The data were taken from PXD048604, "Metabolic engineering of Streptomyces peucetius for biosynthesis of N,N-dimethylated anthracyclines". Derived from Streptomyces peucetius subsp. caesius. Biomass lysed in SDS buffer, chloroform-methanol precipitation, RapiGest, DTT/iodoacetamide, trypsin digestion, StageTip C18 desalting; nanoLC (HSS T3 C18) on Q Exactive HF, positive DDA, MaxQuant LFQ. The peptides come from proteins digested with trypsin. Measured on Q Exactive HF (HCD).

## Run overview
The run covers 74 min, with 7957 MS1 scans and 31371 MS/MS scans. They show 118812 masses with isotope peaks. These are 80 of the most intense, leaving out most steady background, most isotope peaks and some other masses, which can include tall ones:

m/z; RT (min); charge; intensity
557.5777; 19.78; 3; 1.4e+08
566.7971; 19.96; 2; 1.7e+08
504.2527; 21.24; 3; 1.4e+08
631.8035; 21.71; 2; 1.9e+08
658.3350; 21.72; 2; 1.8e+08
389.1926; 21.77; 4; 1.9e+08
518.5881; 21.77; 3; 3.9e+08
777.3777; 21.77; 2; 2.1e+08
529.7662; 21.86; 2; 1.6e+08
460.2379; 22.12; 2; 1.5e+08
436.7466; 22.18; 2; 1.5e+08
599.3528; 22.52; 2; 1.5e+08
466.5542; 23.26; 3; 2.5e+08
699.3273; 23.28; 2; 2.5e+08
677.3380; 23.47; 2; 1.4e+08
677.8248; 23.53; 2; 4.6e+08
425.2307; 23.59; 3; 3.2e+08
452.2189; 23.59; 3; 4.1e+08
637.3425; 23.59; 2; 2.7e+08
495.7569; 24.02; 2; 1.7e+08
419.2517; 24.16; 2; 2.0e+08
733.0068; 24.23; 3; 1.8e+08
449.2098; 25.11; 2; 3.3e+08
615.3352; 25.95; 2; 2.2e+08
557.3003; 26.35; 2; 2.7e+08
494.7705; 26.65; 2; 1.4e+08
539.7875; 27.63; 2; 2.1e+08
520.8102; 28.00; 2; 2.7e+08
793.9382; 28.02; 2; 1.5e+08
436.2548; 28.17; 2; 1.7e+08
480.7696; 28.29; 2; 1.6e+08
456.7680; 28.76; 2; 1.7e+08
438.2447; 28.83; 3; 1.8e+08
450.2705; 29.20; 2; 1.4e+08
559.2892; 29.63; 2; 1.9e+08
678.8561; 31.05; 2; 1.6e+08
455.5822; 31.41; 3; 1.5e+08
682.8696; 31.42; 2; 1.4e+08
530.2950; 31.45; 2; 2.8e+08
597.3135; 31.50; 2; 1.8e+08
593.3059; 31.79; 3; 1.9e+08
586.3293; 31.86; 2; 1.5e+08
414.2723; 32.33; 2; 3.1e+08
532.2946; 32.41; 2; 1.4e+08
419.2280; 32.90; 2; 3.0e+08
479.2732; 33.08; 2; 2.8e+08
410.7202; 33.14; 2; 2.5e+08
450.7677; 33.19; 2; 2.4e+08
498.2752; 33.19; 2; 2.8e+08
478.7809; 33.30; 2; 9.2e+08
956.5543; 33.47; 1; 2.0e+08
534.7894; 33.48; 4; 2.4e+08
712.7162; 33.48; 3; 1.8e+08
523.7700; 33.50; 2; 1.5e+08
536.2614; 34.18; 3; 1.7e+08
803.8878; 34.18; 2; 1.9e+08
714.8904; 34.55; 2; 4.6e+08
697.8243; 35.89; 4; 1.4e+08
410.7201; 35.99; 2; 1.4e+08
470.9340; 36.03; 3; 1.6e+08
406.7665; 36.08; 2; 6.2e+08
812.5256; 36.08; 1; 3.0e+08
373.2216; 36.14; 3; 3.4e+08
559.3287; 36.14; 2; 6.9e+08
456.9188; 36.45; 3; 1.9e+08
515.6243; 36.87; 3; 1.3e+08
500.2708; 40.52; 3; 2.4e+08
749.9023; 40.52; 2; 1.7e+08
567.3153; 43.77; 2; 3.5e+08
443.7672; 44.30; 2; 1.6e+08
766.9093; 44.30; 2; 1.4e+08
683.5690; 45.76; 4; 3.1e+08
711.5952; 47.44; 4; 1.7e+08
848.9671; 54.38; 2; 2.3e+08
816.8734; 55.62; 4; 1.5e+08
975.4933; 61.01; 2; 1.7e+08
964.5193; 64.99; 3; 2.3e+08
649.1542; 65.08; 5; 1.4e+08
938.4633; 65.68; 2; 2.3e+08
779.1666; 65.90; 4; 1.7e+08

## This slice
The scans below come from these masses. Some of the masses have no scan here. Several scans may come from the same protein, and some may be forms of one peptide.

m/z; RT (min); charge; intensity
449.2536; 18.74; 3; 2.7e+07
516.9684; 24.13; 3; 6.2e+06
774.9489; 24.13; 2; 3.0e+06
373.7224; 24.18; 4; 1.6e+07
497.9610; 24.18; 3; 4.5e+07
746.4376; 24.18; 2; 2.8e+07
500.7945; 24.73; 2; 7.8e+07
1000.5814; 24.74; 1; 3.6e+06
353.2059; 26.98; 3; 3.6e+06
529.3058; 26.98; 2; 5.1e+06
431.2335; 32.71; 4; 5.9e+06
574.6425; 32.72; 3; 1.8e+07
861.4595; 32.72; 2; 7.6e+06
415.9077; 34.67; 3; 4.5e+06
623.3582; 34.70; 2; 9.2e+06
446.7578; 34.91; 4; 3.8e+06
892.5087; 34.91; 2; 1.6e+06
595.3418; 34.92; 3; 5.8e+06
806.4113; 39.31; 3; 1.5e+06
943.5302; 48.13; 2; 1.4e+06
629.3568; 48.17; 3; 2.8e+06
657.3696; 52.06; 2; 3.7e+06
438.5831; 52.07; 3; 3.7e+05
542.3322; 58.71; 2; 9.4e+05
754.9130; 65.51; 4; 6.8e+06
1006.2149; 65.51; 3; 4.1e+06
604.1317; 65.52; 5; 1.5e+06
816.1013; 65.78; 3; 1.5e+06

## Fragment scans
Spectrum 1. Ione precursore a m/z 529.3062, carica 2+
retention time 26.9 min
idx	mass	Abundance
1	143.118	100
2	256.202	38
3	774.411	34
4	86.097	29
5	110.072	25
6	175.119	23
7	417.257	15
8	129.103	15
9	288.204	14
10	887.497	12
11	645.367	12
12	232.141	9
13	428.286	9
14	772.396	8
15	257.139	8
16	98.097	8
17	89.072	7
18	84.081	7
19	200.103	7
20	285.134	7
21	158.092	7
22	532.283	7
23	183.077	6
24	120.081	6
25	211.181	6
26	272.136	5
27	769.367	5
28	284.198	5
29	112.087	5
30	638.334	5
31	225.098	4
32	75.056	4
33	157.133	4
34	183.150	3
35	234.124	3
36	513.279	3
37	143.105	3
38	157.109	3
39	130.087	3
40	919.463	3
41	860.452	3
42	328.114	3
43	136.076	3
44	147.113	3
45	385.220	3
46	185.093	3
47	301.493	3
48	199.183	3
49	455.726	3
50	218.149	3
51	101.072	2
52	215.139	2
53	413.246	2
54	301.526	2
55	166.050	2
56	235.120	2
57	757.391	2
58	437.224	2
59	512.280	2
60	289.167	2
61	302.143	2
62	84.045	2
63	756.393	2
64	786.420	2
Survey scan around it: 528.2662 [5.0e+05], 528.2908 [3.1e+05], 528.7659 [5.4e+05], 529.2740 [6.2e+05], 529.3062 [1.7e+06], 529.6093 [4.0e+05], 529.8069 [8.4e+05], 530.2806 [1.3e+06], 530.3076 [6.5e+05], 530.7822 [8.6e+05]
Sequences that fit: {"(cam)-IIELDKNR": "85%"}
Fragment matches: {"84.045": "imm E-18", "84.081": "imm K-17", "86.097": "imm L/I", "112.087": "imm R-17", "143.118": "a1", "157.109": "y1-18", "158.092": "y1-17", "175.119": "y1", "256.202": "a2", "272.136": "y2-17", "284.198": "b2", "289.167": "y2", "385.220": "b6^2", "413.246": "b3", "417.257": "y3", "532.283": "y4", "645.367": "y5", "756.393": "y6-18", "757.391": "y6-17", "774.411": "y6", "887.497": "y7"}

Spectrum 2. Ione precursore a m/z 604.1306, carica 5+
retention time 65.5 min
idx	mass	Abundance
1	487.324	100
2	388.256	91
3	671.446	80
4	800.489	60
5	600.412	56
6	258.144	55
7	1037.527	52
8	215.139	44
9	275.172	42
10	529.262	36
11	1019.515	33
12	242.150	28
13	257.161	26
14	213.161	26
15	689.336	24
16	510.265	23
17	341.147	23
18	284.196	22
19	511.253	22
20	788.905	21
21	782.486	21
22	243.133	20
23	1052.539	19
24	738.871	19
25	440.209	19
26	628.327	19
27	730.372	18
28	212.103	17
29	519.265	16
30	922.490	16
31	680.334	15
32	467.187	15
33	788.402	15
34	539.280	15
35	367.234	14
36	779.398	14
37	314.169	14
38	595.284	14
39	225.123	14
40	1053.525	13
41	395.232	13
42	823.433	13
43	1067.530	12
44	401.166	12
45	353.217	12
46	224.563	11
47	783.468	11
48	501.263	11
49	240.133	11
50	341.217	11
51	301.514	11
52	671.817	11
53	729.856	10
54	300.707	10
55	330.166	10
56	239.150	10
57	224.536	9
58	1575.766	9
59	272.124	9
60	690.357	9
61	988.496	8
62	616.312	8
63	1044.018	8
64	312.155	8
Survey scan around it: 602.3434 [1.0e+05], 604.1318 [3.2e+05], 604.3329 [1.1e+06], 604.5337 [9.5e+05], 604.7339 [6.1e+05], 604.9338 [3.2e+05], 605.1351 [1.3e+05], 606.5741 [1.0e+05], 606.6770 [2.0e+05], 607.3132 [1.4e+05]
Sequences that fit: {"ELSIKHDVDPNEVVKVGDEIEALVLQK": "99%"}
Fragment matches: {"212.103": "PN internal", "213.161": "LV internal", "215.139": "a2", "225.123": "b2-18", "242.150": "LQ internal", "243.133": "b2", "257.161": "y2-18", "258.144": "y2-17", "272.124": "VGD internal", "275.172": "y2", "284.196": "ALV internal", "300.707": "y5^2", "312.155": "b3-18", "314.169": "IEA internal", "330.166": "b3", "341.147": "PNE internal", "341.217": "VLQ internal", "388.256": "y3", "401.166": "VGDE internal", "467.187": "HDVD internal", "487.324": "y4", "510.265": "b9-18^2", "519.265": "b9^2", "539.280": "PNEVV internal", "600.412": "y5", "671.446": "y6", "680.334": "b12-18^2", "689.336": "b12^2", "738.871": "b13^2", "779.398": "b14-18^2", "783.468": "y7-17", "788.402": "b14^2", "788.905": "b14^2 M+1", "800.489": "y7", "823.433": "b7", "1019.515": "b9-18", "1037.527": "b9", "1044.018": "b19-17^2", "1052.539": "b19^2"}

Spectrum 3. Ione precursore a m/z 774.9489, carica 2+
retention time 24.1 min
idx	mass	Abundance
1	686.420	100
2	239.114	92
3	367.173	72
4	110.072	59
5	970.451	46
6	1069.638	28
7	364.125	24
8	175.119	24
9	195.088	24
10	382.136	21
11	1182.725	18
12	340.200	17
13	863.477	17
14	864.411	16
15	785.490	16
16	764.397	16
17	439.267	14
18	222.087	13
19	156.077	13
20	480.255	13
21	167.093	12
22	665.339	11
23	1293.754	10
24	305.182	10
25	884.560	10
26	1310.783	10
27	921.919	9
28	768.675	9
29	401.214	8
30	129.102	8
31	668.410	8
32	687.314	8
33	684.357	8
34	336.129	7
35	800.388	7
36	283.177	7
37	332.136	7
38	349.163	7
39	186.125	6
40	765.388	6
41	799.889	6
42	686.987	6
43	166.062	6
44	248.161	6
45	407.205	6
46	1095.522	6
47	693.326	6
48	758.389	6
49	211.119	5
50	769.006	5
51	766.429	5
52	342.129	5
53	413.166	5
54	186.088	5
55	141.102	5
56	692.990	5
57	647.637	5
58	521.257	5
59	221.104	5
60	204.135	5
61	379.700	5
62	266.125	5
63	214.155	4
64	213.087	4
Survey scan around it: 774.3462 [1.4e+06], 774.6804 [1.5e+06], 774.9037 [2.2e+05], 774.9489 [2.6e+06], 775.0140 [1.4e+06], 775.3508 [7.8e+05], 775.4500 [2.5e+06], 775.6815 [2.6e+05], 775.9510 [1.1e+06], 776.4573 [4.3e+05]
Sequences that fit: {"THQIGQVVPGKVTK(cam)": "50%", "THQIGQVVPGK(cam)VTK": "25%"}
The peaks do not settle the modification site.
Fragment matches for the first candidate: {"110.072": "imm H", "186.088": "GQ internal", "186.125": "y1-18", "204.135": "y1", "211.119": "a2", "221.104": "b2-18", "239.114": "b2", "266.125": "HQ internal", "283.177": "PGK internal", "305.182": "y2", "349.163": "b3-18", "367.173": "b3", "480.255": "b4", "665.339": "b6", "668.410": "y6-18", "686.420": "y6", "766.429": "precursor-17^2", "785.490": "y7", "863.477": "b8", "884.560": "y8", "1069.638": "y10", "1182.725": "y11", "1293.754": "y12-17", "1310.783": "y12"}

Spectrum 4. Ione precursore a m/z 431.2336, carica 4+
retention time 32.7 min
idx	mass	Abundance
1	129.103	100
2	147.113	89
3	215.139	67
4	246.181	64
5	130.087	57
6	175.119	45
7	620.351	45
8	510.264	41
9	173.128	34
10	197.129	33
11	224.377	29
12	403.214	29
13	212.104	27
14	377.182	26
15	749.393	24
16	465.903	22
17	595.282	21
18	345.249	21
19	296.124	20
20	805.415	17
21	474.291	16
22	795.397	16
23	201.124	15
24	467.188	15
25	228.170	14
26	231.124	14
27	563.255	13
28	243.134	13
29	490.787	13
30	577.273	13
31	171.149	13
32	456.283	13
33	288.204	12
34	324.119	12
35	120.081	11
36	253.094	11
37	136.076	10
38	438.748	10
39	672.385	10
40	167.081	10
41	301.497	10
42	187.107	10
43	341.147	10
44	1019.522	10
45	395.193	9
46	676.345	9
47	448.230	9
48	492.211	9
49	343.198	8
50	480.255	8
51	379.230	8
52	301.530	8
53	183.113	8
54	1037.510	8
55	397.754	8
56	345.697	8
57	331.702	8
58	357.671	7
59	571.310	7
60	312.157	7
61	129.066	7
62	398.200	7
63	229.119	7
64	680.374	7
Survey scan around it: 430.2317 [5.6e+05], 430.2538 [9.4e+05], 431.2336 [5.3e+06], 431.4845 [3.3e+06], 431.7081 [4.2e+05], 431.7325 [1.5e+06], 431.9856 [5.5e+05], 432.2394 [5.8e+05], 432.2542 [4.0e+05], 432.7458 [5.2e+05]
Sequences that fit: {"ELSIKHDVDPNEVVK": "90%"}
Fragment matches: {"129.103": "y1-18", "130.087": "y1-17", "147.113": "y1", "173.128": "y3^2", "183.113": "LS-18 internal", "201.124": "LS internal", "212.104": "PN internal", "215.139": "a2", "228.170": "y2-18", "229.119": "EV internal", "243.134": "b2", "246.181": "y2", "253.094": "HD internal", "312.157": "b3-18", "341.147": "PNE internal", "343.198": "y6^2", "345.249": "y3", "345.697": "b6-18^2", "403.214": "b7-18^2", "456.283": "y4-18", "467.188": "HDVD internal", "474.291": "y4", "480.255": "KHDV internal", "510.264": "b9-18^2", "571.310": "y5-17", "805.415": "b7-18", "1019.522": "b9-18"}

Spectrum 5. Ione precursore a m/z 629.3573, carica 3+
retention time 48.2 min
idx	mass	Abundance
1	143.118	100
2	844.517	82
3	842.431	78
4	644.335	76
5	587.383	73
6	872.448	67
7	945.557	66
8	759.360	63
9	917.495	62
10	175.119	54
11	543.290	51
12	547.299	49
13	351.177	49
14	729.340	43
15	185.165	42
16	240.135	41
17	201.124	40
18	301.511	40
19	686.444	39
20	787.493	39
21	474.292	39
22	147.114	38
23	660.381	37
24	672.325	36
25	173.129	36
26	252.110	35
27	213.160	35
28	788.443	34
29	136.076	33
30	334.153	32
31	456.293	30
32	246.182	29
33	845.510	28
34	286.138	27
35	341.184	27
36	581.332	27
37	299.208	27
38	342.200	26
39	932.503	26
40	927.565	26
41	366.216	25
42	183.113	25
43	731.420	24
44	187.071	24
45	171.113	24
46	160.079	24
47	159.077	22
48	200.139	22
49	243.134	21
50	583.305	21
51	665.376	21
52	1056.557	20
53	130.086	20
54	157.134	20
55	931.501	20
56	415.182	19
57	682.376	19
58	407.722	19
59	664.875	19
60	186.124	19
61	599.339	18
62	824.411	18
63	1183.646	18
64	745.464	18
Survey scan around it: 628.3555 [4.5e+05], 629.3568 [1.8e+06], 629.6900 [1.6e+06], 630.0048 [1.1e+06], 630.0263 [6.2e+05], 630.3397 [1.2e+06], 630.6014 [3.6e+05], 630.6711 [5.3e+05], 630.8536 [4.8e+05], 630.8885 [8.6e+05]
Sequences that fit: {"(cam)-IKEEDGIVTGTVIEVVK": "80%", "IK(cam)EEDGIVTGTVIEVVK": "10%"}
The peaks do not settle the modification site.
Fragment matches for the first candidate: {"130.086": "y1-17", "143.118": "a1", "147.114": "y1", "171.113": "b1", "173.129": "y3^2", "246.182": "y2", "286.138": "DGI internal", "299.208": "b2", "415.182": "EDGI internal", "474.292": "y4", "587.383": "y5", "665.376": "y13^2", "672.325": "b5", "686.444": "y6", "729.340": "b6", "787.493": "y7", "824.411": "b7-18", "842.431": "b7", "844.517": "y8", "927.565": "y9-18", "945.557": "y9"}

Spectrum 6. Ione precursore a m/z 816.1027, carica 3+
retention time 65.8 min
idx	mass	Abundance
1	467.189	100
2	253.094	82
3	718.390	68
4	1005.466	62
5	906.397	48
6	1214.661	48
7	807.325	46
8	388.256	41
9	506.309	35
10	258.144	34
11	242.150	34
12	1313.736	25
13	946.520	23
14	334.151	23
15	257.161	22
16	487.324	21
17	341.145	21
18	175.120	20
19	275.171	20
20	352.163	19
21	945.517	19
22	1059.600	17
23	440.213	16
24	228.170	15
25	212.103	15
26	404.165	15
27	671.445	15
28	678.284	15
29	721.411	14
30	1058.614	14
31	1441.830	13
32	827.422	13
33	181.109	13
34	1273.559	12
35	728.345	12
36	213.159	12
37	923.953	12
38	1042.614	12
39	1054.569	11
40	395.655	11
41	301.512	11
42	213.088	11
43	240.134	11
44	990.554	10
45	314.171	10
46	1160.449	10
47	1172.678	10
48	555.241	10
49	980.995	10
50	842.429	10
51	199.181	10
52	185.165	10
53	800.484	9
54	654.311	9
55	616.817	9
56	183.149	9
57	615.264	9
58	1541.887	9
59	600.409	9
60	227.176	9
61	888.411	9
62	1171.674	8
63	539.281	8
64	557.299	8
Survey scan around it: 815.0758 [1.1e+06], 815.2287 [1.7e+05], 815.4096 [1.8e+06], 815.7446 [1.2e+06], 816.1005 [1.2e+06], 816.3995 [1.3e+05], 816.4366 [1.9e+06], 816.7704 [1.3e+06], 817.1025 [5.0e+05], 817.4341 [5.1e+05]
Compared with scan 2, the neutral mass is about 570.33 Da lighter. Shared peaks include scan 2's y2, y3, y4, y5, y6 and y7. Shifted by that mass, divided by the ion's charge: scan 2's b9 to 467.189 (b4 here), b12^2 to 404.165 (b7^2 here).
Sequences that fit: {"HDVDPNEVVKVGDEIEALVLQK": "99%"}
Fragment matches: {"185.165": "LV-28 internal", "212.103": "PN internal", "213.088": "DP internal", "213.159": "LV internal", "228.170": "VK internal", "242.150": "LQ internal", "253.094": "b2", "257.161": "y2-18", "258.144": "y2-17", "275.171": "y2", "314.171": "IEA internal", "334.151": "b3-18", "341.145": "PNE internal", "352.163": "b3", "388.256": "y3", "395.655": "b7-17^2", "404.165": "b7^2", "440.213": "PNEV internal", "467.189": "b4", "487.324": "y4", "539.281": "PNEVV internal", "600.409": "y5", "616.817": "b11^2", "671.445": "y6", "678.284": "b6", "721.411": "y13^2", "800.484": "y7", "807.325": "b7", "906.397": "b8", "923.953": "b17^2", "990.554": "y18^2", "1005.466": "b9", "1042.614": "y9", "1214.661": "y11", "1313.736": "y12", "1441.830": "y13"}

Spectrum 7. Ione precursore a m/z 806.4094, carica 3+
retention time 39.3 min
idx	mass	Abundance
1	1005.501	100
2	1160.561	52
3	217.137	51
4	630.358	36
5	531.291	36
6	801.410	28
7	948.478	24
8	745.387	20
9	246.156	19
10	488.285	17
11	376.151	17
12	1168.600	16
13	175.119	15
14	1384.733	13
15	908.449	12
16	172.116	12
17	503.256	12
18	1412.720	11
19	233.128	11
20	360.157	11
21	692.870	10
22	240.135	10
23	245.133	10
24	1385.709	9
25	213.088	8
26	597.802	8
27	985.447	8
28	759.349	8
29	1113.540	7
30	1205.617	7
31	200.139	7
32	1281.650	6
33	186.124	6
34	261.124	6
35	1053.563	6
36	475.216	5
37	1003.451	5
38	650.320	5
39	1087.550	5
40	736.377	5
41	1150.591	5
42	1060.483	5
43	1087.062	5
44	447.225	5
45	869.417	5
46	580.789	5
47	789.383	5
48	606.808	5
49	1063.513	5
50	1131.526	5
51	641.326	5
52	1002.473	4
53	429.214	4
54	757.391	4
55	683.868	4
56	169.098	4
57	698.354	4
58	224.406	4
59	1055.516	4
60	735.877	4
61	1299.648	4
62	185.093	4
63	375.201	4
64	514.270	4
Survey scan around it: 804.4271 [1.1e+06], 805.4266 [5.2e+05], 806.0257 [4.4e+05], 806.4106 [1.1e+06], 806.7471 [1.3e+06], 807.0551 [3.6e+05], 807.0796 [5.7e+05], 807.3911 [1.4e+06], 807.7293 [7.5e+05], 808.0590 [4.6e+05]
Sequences that fit: {"MIDENRPEKVSIPYDVPTSAR": "99%"}
Fragment matches: {"175.119": "y1", "217.137": "a2", "233.128": "PY-28 internal", "245.133": "b2", "246.156": "y2", "261.124": "PY internal", "360.157": "b3", "376.151": "PYD internal", "503.256": "y9^2", "514.270": "y5-17", "531.291": "y5", "597.802": "b10-18^2", "606.808": "b10^2", "630.358": "y6", "641.326": "b11-18^2", "650.320": "b11^2", "698.354": "b12-17^2", "745.387": "y7", "759.349": "b6", "908.449": "y8", "985.447": "b8", "1005.501": "y9", "1087.062": "y19^2", "1113.540": "b9", "1205.617": "y11", "1299.648": "b11", "1384.733": "a12", "1412.720": "b12"}

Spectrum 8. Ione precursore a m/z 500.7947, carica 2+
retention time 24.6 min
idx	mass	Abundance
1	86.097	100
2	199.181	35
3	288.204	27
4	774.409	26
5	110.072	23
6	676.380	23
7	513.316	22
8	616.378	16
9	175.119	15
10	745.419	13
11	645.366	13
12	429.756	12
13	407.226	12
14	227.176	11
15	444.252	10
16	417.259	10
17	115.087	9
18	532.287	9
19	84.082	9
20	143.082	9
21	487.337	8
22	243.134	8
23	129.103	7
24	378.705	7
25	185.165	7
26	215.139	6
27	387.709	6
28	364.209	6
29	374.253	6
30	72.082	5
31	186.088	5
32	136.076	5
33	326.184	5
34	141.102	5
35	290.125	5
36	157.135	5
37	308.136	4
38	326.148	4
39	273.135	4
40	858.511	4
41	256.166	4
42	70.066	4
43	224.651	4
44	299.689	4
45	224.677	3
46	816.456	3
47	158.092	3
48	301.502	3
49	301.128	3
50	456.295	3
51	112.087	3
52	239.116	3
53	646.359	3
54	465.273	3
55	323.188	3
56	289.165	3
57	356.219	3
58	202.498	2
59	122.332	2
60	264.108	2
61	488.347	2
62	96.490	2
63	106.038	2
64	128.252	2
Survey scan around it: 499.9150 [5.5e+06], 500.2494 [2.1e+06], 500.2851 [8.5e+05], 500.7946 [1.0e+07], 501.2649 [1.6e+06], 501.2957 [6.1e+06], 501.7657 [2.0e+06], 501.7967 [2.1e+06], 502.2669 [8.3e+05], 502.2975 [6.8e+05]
Relative to scan 1, this peptide measures about 57.02 Da lighter. The peaks in common include that scan's y1, y2, y3, y4, y5 and y6. Shifted by that mass: that scan's b2 to 227.176, b3 to 356.219.
Sequences that fit: {"IIELDKNR": "99%"}
Fragment matches: {"84.082": "imm K-17", "86.097": "imm L/I", "112.087": "imm R-17", "158.092": "y1-17", "175.119": "y1", "199.181": "a2", "215.139": "IE-28 internal", "227.176": "b2", "243.134": "IE internal", "289.165": "y2", "323.188": "y5^2", "356.219": "b3", "378.705": "y6-18^2", "387.709": "y6^2", "417.259": "y3", "444.252": "y7^2", "532.287": "y4", "645.366": "y5", "774.409": "y6"}

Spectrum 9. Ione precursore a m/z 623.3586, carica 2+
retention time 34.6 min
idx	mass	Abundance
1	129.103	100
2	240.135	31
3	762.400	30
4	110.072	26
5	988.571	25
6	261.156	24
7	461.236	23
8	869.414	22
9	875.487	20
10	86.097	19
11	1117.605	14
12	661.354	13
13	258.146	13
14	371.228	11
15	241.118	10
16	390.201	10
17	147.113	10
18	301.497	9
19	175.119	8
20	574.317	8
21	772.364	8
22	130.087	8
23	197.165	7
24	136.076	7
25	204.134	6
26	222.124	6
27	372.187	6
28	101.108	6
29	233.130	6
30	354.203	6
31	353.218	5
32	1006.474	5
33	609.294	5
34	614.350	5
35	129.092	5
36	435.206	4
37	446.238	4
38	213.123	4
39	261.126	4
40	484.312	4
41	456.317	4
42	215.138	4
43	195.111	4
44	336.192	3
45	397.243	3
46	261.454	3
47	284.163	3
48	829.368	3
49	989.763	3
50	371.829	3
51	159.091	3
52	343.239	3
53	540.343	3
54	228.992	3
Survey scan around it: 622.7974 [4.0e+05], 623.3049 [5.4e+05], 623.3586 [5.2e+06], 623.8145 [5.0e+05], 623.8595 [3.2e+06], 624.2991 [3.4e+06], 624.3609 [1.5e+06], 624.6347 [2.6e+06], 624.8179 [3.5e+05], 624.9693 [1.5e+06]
Sequences that fit: {"KELLTSIAEGGK": "99%"}
Fragment matches: {"86.097": "imm L/I", "101.108": "a1", "129.103": "y1-18", "130.087": "y1-17", "147.113": "y1", "204.134": "y2", "215.138": "LT internal", "240.135": "b2-18", "241.118": "b2-17", "258.146": "b2", "261.156": "y3", "343.239": "a3", "353.218": "b3-18", "354.203": "b3-17", "371.228": "b3", "372.187": "y4-18", "390.201": "y4", "456.317": "a4", "461.236": "y5", "484.312": "b4", "574.317": "y6", "614.350": "precursor-18^2", "661.354": "y7", "762.400": "y8", "875.487": "y9", "988.571": "y10", "1117.605": "y11"}

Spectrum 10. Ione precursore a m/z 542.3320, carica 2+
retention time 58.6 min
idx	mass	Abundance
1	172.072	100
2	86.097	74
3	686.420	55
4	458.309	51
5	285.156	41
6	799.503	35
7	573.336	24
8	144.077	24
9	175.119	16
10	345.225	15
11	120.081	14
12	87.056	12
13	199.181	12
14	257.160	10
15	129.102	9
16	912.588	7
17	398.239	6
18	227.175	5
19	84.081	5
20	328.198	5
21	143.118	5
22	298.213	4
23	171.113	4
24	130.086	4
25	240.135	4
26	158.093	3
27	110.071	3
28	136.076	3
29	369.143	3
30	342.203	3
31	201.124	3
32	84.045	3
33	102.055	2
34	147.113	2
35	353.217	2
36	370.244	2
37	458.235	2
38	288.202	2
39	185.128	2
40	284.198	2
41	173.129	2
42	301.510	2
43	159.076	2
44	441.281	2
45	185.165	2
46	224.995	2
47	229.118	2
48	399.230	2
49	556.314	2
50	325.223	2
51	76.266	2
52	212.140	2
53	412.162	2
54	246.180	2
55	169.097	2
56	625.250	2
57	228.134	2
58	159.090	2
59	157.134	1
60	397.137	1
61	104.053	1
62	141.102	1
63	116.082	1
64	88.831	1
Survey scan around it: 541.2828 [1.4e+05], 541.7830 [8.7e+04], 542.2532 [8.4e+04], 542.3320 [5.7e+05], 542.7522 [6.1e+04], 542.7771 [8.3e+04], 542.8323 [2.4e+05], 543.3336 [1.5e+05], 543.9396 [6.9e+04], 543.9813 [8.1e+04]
Sequences that fit: {"(cam)-GGLILDIGLR": "75%"}
Fragment matches: {"86.097": "imm L/I", "87.056": "a1", "143.118": "GL-28 internal", "144.077": "a2", "158.093": "y1-17", "171.113": "GL internal", "172.072": "b2", "175.119": "y1", "199.181": "LI-28 internal", "201.124": "LD-28 internal", "227.175": "LI internal", "229.118": "LD internal", "257.160": "a3", "284.198": "GLI internal", "285.156": "b3", "288.202": "y2", "328.198": "y3-17", "342.203": "ILD internal", "345.225": "y3", "370.244": "a4", "398.239": "b4", "441.281": "y4-17", "458.309": "y4", "556.314": "y5-17", "573.336": "y5", "686.420": "y6", "799.503": "y7", "912.588": "y8"}

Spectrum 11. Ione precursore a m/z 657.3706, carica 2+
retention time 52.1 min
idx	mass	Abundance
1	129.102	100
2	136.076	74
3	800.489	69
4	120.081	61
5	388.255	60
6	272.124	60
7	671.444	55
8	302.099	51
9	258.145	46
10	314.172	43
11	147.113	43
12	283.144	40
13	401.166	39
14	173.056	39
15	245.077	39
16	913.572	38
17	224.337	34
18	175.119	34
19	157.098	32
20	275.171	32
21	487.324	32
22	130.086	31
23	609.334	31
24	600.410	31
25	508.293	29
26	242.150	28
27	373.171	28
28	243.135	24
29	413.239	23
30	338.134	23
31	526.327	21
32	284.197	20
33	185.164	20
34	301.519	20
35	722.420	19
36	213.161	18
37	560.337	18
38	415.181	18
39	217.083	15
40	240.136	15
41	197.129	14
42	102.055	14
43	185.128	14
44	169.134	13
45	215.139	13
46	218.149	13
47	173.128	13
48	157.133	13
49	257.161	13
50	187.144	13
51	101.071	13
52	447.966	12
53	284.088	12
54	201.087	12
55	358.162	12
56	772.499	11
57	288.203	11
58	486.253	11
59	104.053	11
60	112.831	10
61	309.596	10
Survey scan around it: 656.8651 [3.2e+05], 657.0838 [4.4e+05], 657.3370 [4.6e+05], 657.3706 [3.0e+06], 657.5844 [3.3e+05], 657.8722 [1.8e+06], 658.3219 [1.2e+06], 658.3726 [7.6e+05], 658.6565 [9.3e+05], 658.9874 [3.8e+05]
Relative to scan 6, this peptide measures about 1132.56 Da lighter. Recurring here: that scan's y2, y3, y4, y5, y6 and y7.
Sequences that fit: {"VGDEIEALVLQK": "99%"}
Fragment matches: {"101.071": "imm Q", "102.055": "imm E", "129.102": "a2", "130.086": "y1-17", "147.113": "y1", "157.098": "b2", "257.161": "y2-18", "258.145": "y2-17", "272.124": "b3", "275.171": "y2", "284.088": "GDE-18 internal", "284.197": "ALV internal", "302.099": "GDE internal", "314.172": "IEA internal", "358.162": "DEI internal", "373.171": "a4", "388.255": "y3", "401.166": "b4", "413.239": "EALV internal", "415.181": "GDEI internal", "487.324": "y4", "600.410": "y5", "671.444": "y6", "800.489": "y7", "913.572": "y8"}

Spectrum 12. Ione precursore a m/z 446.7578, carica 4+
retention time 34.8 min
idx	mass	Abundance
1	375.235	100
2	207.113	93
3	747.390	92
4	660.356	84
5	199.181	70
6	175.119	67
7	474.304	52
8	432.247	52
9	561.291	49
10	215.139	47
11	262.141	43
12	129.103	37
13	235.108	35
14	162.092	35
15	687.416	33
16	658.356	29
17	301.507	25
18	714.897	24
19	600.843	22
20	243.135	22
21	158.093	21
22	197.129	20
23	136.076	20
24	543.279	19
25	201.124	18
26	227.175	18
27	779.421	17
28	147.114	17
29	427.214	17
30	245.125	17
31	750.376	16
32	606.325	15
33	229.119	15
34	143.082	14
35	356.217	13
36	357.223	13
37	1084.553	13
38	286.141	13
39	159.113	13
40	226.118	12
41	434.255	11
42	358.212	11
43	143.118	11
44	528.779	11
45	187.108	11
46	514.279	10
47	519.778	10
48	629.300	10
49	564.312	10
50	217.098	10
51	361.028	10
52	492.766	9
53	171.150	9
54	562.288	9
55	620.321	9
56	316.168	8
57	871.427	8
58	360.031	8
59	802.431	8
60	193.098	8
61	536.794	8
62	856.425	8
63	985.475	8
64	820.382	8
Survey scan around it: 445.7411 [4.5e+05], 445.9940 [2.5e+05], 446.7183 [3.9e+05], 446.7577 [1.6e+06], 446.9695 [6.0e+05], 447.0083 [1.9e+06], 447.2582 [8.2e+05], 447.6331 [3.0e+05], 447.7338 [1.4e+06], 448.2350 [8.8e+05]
Relative to scan 8, this peptide measures about 783.43 Da heavier. Recurring here: that scan's b2, b3 and y1. Moved by the same mass, divided by the ion's charge: that scan's y5^2 to 714.897 (y12^2 here), y6^2 to 779.421 (y13^2 here).
Sequences that fit: {"IIELDKNRN(deam)NVVLSR": "60%", "IIELDKN(deam)RNNVVLSR": "35%"}
The peaks do not settle the modification site.
Fragment matches for the first candidate: {"158.093": "y1-17", "175.119": "y1", "199.181": "a2", "227.175": "b2", "245.125": "y2-17", "356.217": "b3", "357.223": "y3-18", "358.212": "y3-17", "375.235": "y3", "474.304": "y4", "536.794": "y9^2", "600.843": "y10^2", "606.325": "b10^2", "658.356": "y11^2", "687.416": "y6", "714.897": "y12^2", "779.421": "y13^2", "802.431": "y7"}

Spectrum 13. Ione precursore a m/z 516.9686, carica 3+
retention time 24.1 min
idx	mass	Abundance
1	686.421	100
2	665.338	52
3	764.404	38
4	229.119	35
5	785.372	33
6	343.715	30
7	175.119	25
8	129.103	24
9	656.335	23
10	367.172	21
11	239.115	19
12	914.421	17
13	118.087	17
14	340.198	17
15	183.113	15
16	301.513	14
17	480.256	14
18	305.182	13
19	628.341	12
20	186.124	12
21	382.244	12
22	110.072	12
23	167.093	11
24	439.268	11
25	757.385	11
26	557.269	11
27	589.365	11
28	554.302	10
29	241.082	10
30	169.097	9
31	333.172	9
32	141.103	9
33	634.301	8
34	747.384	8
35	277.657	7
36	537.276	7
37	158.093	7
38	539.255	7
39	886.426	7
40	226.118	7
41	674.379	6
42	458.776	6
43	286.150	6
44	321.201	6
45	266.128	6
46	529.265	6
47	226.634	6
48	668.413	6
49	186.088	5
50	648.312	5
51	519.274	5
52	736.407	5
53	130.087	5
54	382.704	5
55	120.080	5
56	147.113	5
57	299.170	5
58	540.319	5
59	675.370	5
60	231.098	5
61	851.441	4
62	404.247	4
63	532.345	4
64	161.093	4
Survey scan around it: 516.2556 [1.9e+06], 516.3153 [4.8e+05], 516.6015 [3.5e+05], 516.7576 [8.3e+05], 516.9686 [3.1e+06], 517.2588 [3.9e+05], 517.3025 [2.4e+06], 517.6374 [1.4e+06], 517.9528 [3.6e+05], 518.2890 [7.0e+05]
Sequences that fit: none found

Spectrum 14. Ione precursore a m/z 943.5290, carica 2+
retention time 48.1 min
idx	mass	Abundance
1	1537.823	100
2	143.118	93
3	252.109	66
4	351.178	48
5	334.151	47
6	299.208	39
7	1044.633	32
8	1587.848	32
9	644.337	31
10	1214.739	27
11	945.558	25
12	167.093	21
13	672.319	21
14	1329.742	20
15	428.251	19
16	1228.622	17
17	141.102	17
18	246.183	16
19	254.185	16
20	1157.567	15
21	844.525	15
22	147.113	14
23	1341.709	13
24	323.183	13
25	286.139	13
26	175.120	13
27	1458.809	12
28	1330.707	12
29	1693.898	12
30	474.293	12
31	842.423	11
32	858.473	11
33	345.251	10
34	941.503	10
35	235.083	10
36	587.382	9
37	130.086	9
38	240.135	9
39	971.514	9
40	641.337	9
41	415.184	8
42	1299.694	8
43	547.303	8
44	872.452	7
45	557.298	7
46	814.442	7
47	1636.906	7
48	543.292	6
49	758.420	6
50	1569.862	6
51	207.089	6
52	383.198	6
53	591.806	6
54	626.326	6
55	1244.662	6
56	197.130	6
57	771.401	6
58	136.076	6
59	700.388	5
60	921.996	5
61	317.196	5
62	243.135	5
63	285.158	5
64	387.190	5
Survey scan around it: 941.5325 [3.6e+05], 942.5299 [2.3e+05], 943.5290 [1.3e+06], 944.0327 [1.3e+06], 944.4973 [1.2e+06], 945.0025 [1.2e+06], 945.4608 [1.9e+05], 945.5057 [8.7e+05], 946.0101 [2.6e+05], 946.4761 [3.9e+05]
Sequences that fit: {"(cam)-IKEEDGIVTGTVIEVVK": "80%", "IK(cam)EEDGIVTGTVIEVVK": "5%"}
The peaks do not settle the modification site.
Fragment matches for the first candidate: {"130.086": "y1-17", "143.118": "a1", "147.113": "y1", "243.135": "IE internal", "246.183": "y2", "286.139": "DGI internal", "299.208": "b2", "345.251": "y3", "387.190": "KEE internal", "415.184": "EDGI internal", "428.251": "b3", "474.293": "y4", "557.298": "b4", "587.382": "y5", "591.806": "b11-18^2", "641.337": "b12-18^2", "672.319": "b5", "771.401": "b14^2", "842.423": "b7", "844.525": "y8", "858.473": "y16^2", "941.503": "b8", "945.558": "y9", "1044.633": "y10", "1214.739": "y12", "1299.694": "b12", "1329.742": "y13", "1458.809": "y14", "1569.862": "y15-18", "1587.848": "y15"}

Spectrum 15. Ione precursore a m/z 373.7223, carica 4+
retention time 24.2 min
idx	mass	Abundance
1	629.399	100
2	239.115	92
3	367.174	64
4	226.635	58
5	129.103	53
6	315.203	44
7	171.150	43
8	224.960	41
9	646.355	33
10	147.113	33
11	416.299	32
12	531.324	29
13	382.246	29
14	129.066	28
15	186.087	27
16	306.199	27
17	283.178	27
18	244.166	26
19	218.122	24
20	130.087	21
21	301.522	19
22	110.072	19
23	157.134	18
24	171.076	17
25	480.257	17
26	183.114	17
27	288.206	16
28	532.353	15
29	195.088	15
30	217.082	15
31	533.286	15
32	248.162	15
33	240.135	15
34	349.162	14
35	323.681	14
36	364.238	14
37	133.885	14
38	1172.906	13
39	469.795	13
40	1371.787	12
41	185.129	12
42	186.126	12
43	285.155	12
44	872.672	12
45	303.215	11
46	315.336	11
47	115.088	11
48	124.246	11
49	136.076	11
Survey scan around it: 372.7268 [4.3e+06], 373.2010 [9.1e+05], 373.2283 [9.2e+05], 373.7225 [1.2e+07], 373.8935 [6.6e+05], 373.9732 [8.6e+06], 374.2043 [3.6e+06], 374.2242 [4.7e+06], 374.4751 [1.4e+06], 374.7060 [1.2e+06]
Sequences that fit: {"THQIGQVVPGKVTK": "99%"}
Fragment matches: {"110.072": "imm H", "129.103": "y1-18", "130.087": "y1-17", "147.113": "y1", "239.115": "b2", "248.162": "y2", "283.178": "PGK internal", "285.155": "GQV internal", "306.199": "y6-18^2", "315.203": "y6^2", "349.162": "b3-18", "367.174": "b3", "382.246": "VPGK internal", "480.257": "b4", "532.353": "y5", "629.399": "y6"}

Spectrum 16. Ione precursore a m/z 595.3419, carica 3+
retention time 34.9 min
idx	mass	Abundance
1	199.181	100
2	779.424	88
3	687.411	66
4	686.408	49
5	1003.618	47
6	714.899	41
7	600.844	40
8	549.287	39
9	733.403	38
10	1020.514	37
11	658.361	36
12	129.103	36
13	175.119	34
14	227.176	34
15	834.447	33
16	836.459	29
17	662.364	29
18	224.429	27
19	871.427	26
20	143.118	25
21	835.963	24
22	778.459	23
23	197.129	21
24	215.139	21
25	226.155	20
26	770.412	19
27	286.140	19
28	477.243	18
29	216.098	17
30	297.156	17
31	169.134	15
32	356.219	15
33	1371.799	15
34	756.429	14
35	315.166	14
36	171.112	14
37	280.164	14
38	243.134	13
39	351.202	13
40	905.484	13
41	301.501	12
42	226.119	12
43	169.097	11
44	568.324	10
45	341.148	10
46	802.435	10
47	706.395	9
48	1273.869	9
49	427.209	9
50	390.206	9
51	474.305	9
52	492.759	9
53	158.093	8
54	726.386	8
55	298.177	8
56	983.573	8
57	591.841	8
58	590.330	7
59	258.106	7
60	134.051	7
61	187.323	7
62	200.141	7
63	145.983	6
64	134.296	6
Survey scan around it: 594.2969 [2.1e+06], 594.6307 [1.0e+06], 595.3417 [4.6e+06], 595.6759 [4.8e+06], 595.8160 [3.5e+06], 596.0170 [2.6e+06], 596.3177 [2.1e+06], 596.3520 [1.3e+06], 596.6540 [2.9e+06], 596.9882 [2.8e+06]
Against scan 8, this peptide measures about 783.43 Da heavier. Recurring here: that scan's b2, b3 and y1. Shifted by that mass, divided by the ion's charge: scan 8's y5^2 to 714.899 (y12^2 here), y6^2 to 779.424 (y13^2 here), y7^2 to 835.963 (y14^2 here).
Sequences that fit: {"IIELDKNRN(deam)NVVLSR": "90%", "IIELDKNRNN(deam)VVLSR": "5%"}
The peaks do not settle the modification site.
Fragment matches for the first candidate: {"158.093": "y1-17", "175.119": "y1", "199.181": "a2", "227.176": "b2", "356.219": "b3", "474.305": "y4", "591.841": "y10-18^2", "600.844": "y10^2", "658.361": "y11^2", "687.411": "y6", "706.395": "y12-17^2", "714.899": "y12^2", "770.412": "y13-18^2", "779.424": "y13^2", "802.435": "y7", "835.963": "y14^2", "836.459": "y14^2 M+1"}

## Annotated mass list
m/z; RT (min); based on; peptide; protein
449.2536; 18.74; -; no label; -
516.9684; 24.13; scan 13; no label; -
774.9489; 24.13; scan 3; THQIGQVVPGKVTK(cam) (only a guess); rpsA, if the peptide is right
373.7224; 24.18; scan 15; THQIGQVVPGKVTK; rpsA
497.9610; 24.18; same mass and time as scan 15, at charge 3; THQIGQVVPGKVTK; rpsA
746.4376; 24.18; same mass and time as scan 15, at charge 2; THQIGQVVPGKVTK; rpsA
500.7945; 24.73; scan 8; IIELDKNR; rpsA
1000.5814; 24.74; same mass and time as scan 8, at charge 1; IIELDKNR; rpsA
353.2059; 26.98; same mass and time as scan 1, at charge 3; (cam)-IIELDKNR; rpsA
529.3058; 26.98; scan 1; (cam)-IIELDKNR; rpsA
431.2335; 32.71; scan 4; ELSIKHDVDPNEVVK; rpsA
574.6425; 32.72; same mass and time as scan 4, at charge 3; ELSIKHDVDPNEVVK; rpsA
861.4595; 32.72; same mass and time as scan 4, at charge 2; ELSIKHDVDPNEVVK; rpsA
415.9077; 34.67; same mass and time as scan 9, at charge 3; KELLTSIAEGGK; -
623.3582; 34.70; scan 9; KELLTSIAEGGK; -
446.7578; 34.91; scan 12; IIELDKNRN(deam)NVVLSR (site uncertain); rpsA
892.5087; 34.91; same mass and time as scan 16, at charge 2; IIELDKNRN(deam)NVVLSR (site uncertain); rpsA
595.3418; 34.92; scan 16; IIELDKNRN(deam)NVVLSR (site uncertain); rpsA
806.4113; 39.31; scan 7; MIDENRPEKVSIPYDVPTSAR; -
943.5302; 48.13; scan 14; (cam)-IKEEDGIVTGTVIEVVK (site uncertain); rpsA
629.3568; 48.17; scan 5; (cam)-IKEEDGIVTGTVIEVVK (site uncertain); rpsA
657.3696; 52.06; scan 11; VGDEIEALVLQK; rpsA
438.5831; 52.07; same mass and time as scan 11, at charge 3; VGDEIEALVLQK; rpsA
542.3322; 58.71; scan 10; (cam)-GGLILDIGLR (uncertain); rpsA, if the peptide is right
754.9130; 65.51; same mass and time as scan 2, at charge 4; ELSIKHDVDPNEVVKVGDEIEALVLQK; rpsA
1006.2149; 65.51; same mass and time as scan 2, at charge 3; ELSIKHDVDPNEVVKVGDEIEALVLQK; rpsA
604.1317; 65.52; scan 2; ELSIKHDVDPNEVVKVGDEIEALVLQK; rpsA
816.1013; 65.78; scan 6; HDVDPNEVVKVGDEIEALVLQK; rpsA

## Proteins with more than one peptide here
- Scans 1, 2, 4, 5, 6, 8, 11, 12, 14, 15 and 16: 8 peptides of 30S ribosomal protein S1 (rpsA, A0ABY6I3I2). These scans cover residues 70-96, 122-138, 176-190 and 293-306 of its 500 residues. Scans 3 and 10 may belong here too.